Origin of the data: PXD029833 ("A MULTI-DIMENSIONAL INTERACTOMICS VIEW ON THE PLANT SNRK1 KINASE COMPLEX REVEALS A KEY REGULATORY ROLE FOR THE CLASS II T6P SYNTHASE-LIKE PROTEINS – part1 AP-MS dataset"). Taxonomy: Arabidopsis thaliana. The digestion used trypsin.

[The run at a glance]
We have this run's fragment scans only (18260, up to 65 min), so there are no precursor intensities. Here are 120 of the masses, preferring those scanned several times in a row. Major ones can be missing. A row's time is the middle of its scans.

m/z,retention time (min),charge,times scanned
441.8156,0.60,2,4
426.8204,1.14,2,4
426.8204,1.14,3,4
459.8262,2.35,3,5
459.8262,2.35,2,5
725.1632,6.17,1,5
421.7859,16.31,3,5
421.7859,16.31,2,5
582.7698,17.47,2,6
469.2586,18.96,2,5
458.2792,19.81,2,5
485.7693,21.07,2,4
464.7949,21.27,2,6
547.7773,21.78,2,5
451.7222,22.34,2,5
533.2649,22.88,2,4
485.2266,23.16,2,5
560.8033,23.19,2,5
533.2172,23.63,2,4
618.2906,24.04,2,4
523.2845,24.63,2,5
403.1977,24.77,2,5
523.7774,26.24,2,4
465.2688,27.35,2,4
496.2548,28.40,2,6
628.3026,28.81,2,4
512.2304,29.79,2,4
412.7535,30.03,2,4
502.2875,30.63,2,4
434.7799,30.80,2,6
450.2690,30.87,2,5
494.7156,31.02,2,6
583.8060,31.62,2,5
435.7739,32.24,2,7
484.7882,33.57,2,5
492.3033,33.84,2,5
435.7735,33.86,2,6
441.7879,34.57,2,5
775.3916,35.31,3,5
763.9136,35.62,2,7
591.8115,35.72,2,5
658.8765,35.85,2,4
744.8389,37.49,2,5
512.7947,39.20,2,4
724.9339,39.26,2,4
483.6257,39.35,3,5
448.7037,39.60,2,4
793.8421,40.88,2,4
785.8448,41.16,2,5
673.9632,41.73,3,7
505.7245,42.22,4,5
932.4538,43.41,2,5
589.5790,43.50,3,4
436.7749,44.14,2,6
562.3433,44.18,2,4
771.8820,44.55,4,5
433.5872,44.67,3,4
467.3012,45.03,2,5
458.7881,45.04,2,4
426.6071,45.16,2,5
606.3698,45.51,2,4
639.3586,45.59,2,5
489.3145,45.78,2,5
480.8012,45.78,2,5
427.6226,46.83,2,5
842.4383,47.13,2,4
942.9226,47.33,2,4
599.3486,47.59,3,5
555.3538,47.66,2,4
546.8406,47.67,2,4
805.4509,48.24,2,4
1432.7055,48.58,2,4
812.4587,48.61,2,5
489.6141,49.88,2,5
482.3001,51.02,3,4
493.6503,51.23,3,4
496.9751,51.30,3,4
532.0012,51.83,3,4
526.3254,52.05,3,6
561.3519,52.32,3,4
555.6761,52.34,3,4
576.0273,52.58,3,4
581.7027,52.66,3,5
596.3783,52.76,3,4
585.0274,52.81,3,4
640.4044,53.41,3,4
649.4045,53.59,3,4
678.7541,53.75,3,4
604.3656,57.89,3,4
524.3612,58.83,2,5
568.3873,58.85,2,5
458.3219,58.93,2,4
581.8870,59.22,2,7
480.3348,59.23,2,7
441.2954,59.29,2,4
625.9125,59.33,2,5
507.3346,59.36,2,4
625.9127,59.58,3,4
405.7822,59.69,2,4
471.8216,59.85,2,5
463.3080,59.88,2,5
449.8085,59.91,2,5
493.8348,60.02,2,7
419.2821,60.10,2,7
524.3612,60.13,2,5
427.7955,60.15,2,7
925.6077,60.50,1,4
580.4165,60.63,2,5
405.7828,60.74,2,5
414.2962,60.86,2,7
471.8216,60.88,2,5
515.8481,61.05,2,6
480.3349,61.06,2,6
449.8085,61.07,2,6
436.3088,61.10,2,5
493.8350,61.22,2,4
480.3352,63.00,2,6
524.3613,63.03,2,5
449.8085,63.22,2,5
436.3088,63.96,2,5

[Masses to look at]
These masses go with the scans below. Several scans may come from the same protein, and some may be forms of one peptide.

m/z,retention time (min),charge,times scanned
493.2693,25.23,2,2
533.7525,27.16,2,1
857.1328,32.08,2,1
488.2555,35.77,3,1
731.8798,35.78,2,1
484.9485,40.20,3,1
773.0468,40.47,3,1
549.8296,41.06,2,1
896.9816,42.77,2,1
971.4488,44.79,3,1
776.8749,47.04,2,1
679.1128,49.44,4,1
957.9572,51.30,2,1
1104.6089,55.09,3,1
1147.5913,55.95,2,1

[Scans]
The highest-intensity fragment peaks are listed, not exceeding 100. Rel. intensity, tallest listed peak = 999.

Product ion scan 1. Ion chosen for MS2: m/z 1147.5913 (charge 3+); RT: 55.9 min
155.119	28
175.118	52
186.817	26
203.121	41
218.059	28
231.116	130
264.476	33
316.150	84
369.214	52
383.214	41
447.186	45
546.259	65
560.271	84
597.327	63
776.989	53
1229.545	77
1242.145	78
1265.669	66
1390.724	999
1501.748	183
Peaks accounted for:
175.118: y1
383.214: y3
1501.748: y13
1242.145: y22(2+)
1390.724: y25(2+)
231.116: b2
560.271: b5
203.121: a2
316.150: internal SEV
369.214: internal PTVA
597.327: internal PTVAID
Possible peptides:
  VMISEVPTVAIDLVEIEVNSSVLNDEFIAHR as its M+2 isotope [60%]
  something else [40%]

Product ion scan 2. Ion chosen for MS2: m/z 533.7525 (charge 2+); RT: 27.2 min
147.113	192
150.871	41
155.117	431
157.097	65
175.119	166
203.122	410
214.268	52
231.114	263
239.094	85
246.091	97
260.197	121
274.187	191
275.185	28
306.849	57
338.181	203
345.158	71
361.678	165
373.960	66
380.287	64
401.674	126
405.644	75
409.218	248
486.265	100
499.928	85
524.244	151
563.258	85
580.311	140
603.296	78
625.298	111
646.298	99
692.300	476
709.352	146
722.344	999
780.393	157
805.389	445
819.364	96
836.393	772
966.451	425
Peaks accounted for:
175.119: y1
338.181: y2
409.218: y3
524.244: y4
625.298: y5
722.344: y6
361.678: y6(2+)
836.393: y7
231.114: b2
345.158: b3
819.364: y7-NH3
203.122: a2
246.091: internal MN
Possible peptides:
  VMNPTDAYR [99%]

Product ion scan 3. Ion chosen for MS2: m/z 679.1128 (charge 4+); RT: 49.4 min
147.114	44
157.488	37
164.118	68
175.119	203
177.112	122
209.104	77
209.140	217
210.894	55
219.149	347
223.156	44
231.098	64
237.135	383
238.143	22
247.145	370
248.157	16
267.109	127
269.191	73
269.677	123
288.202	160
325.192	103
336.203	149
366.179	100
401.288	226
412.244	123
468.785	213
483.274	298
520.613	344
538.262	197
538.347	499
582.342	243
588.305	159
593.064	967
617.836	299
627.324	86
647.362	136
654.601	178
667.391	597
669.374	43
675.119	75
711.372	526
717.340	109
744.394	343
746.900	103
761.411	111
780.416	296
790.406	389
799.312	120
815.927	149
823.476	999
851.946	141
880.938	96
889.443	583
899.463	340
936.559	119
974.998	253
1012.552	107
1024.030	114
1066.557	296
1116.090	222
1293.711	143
Peaks accounted for:
175.119: y1
288.202: y2
401.288: y3
538.347: y4
269.677: y4(2+)
667.391: y5
823.476: y7
412.244: y7(2+)
936.559: y8
468.785: y8(2+)
1293.711: y11
647.362: y11(2+)
780.416: y13(2+)
520.613: y13(3+)
815.927: y14(2+)
1066.557: y19(2+)
711.372: y19(3+)
1116.090: y20(2+)
744.394: y20(3+)
247.145: b2
483.274: b4
582.342: b5
669.374: b6
899.463: b8
1012.552: b9
889.443: b16(2+)
1024.030: b19(2+)
325.192: y5-H2O(2+)
219.149: a2
209.104: internal AH
209.140: internal VH-CO
231.098: internal TE
237.135: internal VH
267.109: internal HE
336.203: internal VHV
366.179: internal HEV
Possible peptides:
  VFVHVSTEIAAHEVEEIGVEHLLR [99%]

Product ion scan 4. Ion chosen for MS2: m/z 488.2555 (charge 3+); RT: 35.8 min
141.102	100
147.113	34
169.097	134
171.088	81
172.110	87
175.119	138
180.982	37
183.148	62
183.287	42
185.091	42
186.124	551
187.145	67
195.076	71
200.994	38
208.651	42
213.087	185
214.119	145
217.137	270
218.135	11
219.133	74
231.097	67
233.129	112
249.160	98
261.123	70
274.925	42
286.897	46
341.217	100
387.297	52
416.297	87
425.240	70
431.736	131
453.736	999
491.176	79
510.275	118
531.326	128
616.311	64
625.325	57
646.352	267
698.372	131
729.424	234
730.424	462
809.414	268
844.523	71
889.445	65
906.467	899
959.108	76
Peaks accounted for:
175.119: y1
416.297: y3
208.651: y3(2+)
531.326: y4
646.352: y5
809.414: y6
906.467: y7
453.736: y7(2+)
510.275: y8(2+)
625.325: y10(2+)
214.119: b2
889.445: y7-NH3
616.311: y10-H2O(2+)
186.124: a2
213.087: internal ET-H2O
231.097: internal ET
233.129: internal PY-CO
261.123: internal PY
491.176: internal PYDD
Possible peptides:
  NVETLPYDDLKR [99%]

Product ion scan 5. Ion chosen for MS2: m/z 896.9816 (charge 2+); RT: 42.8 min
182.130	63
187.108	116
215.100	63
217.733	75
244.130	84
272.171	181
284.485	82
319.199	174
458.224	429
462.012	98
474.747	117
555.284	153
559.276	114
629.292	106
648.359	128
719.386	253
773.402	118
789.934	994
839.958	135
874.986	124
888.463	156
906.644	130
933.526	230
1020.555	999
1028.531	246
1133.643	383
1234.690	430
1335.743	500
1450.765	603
Peaks accounted for:
319.199: y3
648.359: y6
719.386: y7
933.526: y9
1020.555: y10
1133.643: y11
1234.690: y12
1335.743: y13
1450.765: y14
789.934: y15(2+)
215.100: b2
458.224: b4
559.276: b5
773.402: b7
187.108: a2
888.463: prec-NH3(2+)
244.130: internal KD
Possible peptides:
  DVKDTTISTLATEVTAK [99%]

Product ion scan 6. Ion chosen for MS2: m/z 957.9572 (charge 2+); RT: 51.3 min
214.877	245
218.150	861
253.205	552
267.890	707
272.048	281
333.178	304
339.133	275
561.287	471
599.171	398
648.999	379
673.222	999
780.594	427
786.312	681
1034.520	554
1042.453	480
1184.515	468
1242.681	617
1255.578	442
Peaks accounted for:
218.150: y2
333.178: y3
561.287: y5
1242.681: y12
673.222: b5
786.312: b6
1184.515: b10
1255.578: b11
Possible peptides:
  C(pyrocam)REEDLGLVEAVLDDAK [35%]
  something else [65%]

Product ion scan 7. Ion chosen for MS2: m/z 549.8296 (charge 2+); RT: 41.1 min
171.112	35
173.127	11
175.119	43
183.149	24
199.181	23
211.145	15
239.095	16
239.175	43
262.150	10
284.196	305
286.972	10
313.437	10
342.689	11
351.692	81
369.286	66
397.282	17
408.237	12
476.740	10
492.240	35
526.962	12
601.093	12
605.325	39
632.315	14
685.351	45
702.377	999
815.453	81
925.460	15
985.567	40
Peaks accounted for:
175.119: y1
492.240: y4
605.325: y5
702.377: y6
351.692: y6(2+)
408.237: y7(2+)
985.567: y9
171.112: b2
284.196: b3
397.282: b4
685.351: y6-NH3
342.689: y6-H2O(2+)
369.286: a4
183.149: internal IP-CO
211.145: internal IP
Possible peptides:
  LGLIPLTSER [99%]

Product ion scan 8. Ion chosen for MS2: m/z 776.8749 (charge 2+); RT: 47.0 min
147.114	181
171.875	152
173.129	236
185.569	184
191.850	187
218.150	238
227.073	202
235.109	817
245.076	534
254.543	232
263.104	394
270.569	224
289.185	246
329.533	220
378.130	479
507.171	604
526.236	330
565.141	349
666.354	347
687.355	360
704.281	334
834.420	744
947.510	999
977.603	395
Peaks accounted for:
147.114: y1
218.150: y2
289.185: y3
687.355: y6
834.420: y7
947.510: y8
263.104: b2
378.130: b3
507.171: b4
235.109: a2
245.076: internal DE
Possible peptides:
  DFDEVLFNHFAAK [99%]

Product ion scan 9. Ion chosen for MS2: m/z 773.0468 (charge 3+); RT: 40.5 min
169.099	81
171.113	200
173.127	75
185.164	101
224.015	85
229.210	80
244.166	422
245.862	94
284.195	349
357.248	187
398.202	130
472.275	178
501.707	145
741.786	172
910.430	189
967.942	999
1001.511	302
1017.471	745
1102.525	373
Peaks accounted for:
244.166: y2
357.248: y3
472.275: y4
1001.511: y9
910.430: y16(2+)
967.942: y17(2+)
1017.471: y18(2+)
1102.525: y20(2+)
171.113: b2
284.195: b3
Possible peptides:
  LGLVDDEDTKTEGETIEDLPK [90%]

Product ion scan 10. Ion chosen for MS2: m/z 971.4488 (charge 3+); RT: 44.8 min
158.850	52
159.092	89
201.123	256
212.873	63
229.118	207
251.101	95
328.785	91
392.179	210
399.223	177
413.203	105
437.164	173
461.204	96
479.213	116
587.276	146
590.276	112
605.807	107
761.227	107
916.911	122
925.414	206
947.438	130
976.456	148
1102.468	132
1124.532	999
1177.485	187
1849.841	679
Peaks accounted for:
587.276: y5
1177.485: y11
1849.841: y17
925.414: y17(2+)
1124.532: y21(2+)
229.118: b2
392.179: b3
479.213: b4
916.911: y17-NH3(2+)
461.204: b4-H2O
201.123: a2
251.101: internal YS
399.223: internal PTVT
413.203: internal DPTV
437.164: internal YSAD
Possible peptides:
  DLYSADPTVTPVDFTIDSSVSDSSEHK [90%]

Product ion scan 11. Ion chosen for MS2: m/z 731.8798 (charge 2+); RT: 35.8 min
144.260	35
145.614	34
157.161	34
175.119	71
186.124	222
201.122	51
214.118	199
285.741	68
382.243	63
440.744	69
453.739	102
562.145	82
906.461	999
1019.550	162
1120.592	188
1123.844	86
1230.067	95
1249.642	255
The same neutral mass as scan 4, at another charge and at about the same time. Recurring here: that scan's b2, y1, y7 and y7(2+).
Peaks accounted for:
175.119: y1
906.461: y7
453.739: y7(2+)
1019.550: y8
1120.592: y9
1249.642: y10
214.118: b2
186.124: a2
Possible peptides:
  NVETLPYDDLKR [90%]

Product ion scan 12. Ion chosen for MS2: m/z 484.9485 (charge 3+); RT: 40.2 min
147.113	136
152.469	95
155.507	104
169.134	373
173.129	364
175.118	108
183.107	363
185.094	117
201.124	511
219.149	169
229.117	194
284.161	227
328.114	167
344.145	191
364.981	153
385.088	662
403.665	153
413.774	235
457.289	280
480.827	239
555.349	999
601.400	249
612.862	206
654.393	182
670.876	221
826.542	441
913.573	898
Peaks accounted for:
147.113: y1
826.542: y7
413.774: y7(2+)
913.573: y8
457.289: y8(2+)
555.349: y10(2+)
612.862: y11(2+)
229.117: b2
344.145: b3
201.124: a2
185.094: internal SP
284.161: internal PVS
328.114: internal DDP
Possible peptides:
  LDDPVSPVKEILK [90%]

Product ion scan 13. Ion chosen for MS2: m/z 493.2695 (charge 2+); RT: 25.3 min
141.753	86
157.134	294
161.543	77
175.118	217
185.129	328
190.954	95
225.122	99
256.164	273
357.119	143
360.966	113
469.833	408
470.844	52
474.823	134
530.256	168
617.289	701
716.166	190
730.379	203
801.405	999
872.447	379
Peaks accounted for:
175.118: y1
530.256: y4
617.289: y5
730.379: y6
801.405: y7
872.447: y8
185.129: b2
256.164: b3
157.134: a2
Possible peptides:
  IAALSPEER [99%]

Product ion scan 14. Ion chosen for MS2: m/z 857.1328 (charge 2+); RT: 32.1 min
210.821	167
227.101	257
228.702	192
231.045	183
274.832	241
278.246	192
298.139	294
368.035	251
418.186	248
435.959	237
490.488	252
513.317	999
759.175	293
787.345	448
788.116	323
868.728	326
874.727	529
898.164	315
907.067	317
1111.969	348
Peaks accounted for: no assignments
Possible peptides: unknown

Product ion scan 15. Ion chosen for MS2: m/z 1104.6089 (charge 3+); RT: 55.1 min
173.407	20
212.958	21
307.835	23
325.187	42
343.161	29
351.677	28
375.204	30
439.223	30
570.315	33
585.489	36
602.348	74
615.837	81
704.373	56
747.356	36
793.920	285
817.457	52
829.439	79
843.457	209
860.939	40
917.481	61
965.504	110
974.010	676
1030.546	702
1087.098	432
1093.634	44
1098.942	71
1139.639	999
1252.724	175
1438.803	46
Peaks accounted for:
602.348: y5
1139.639: y10
570.315: y10(2+)
1252.724: y11
704.373: b6
817.457: b7
615.837: b10(2+)
793.920: b13(2+)
843.457: b14(2+)
974.010: b16(2+)
1030.546: b17(2+)
1087.098: b18(2+)
965.504: b16-NH3(2+)
1098.942: prec-NH3(3+)
325.187: internal PLN
343.161: internal QDV
375.204: internal FNL
Possible peptides:
  LPLNHEILYHLQDVFNLLPNLNVNELVK [90%]

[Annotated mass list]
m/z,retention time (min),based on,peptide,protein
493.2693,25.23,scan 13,IAALSPEER,Large ribosomal subunit protein bL12 C-terminal domain-containing protein (A0A384L0Y5)
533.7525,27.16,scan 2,VMNPTDAYR,ELF5
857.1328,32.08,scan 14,unlabelled,-
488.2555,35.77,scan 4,NVETLPYDDLKR,Large ribosomal subunit protein mL54 (A0A654F383)
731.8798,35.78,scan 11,NVETLPYDDLKR,Large ribosomal subunit protein mL54 (A0A654F383)
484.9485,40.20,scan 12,LDDPVSPVKEILK,NSN1
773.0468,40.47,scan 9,LGLVDDEDTKTEGETIEDLPK,NSN1
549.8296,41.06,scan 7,LGLIPLTSER,NRPB3
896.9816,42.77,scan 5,DVKDTTISTLATEVTAK,RPN8A (or a close relative)
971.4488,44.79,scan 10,DLYSADPTVTPVDFTIDSSVSDSSEHK,NRPB3
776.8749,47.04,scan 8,DFDEVLFNHFAAK,HSP70-15 (or a close relative)
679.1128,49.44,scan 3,VFVHVSTEIAAHEVEEIGVEHLLR,RPN8A
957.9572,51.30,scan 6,C(pyrocam)REEDLGLVEAVLDDAK (only a guess),"VHA-E1, if the peptide is right"
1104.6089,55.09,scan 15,LPLNHEILYHLQDVFNLLPNLNVNELVK,RPN8A (or a close relative)
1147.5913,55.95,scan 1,VMISEVPTVAIDLVEIEVNSSVLNDEFIAHR as its M+2 isotope (uncertain),"NRPB3, if the peptide is right"

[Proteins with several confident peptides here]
- Scans 3, 5 and 15: 3 peptides of 26S proteasome non-ATPase regulatory subunit 7 homolog A (RPN8A, O24412). These scans cover residues 162-202 and 228-255 of its 308 residues. 2 of the peptides could also come from a close relative.
- Scans 7 and 10: 2 peptides of DNA-directed RNA polymerases II, IV and V subunit 3 (NRPB3, Q39211). These scans cover residues 71-80 and 124-150 of its 319 residues. Scan 1 may belong here too.
- Scans 9 and 12: 2 peptides of Guanine nucleotide-binding protein-like NSN1 (NSN1, Q9M8Z5). These scans cover residues 94-114 and 331-343 of its 582 residues.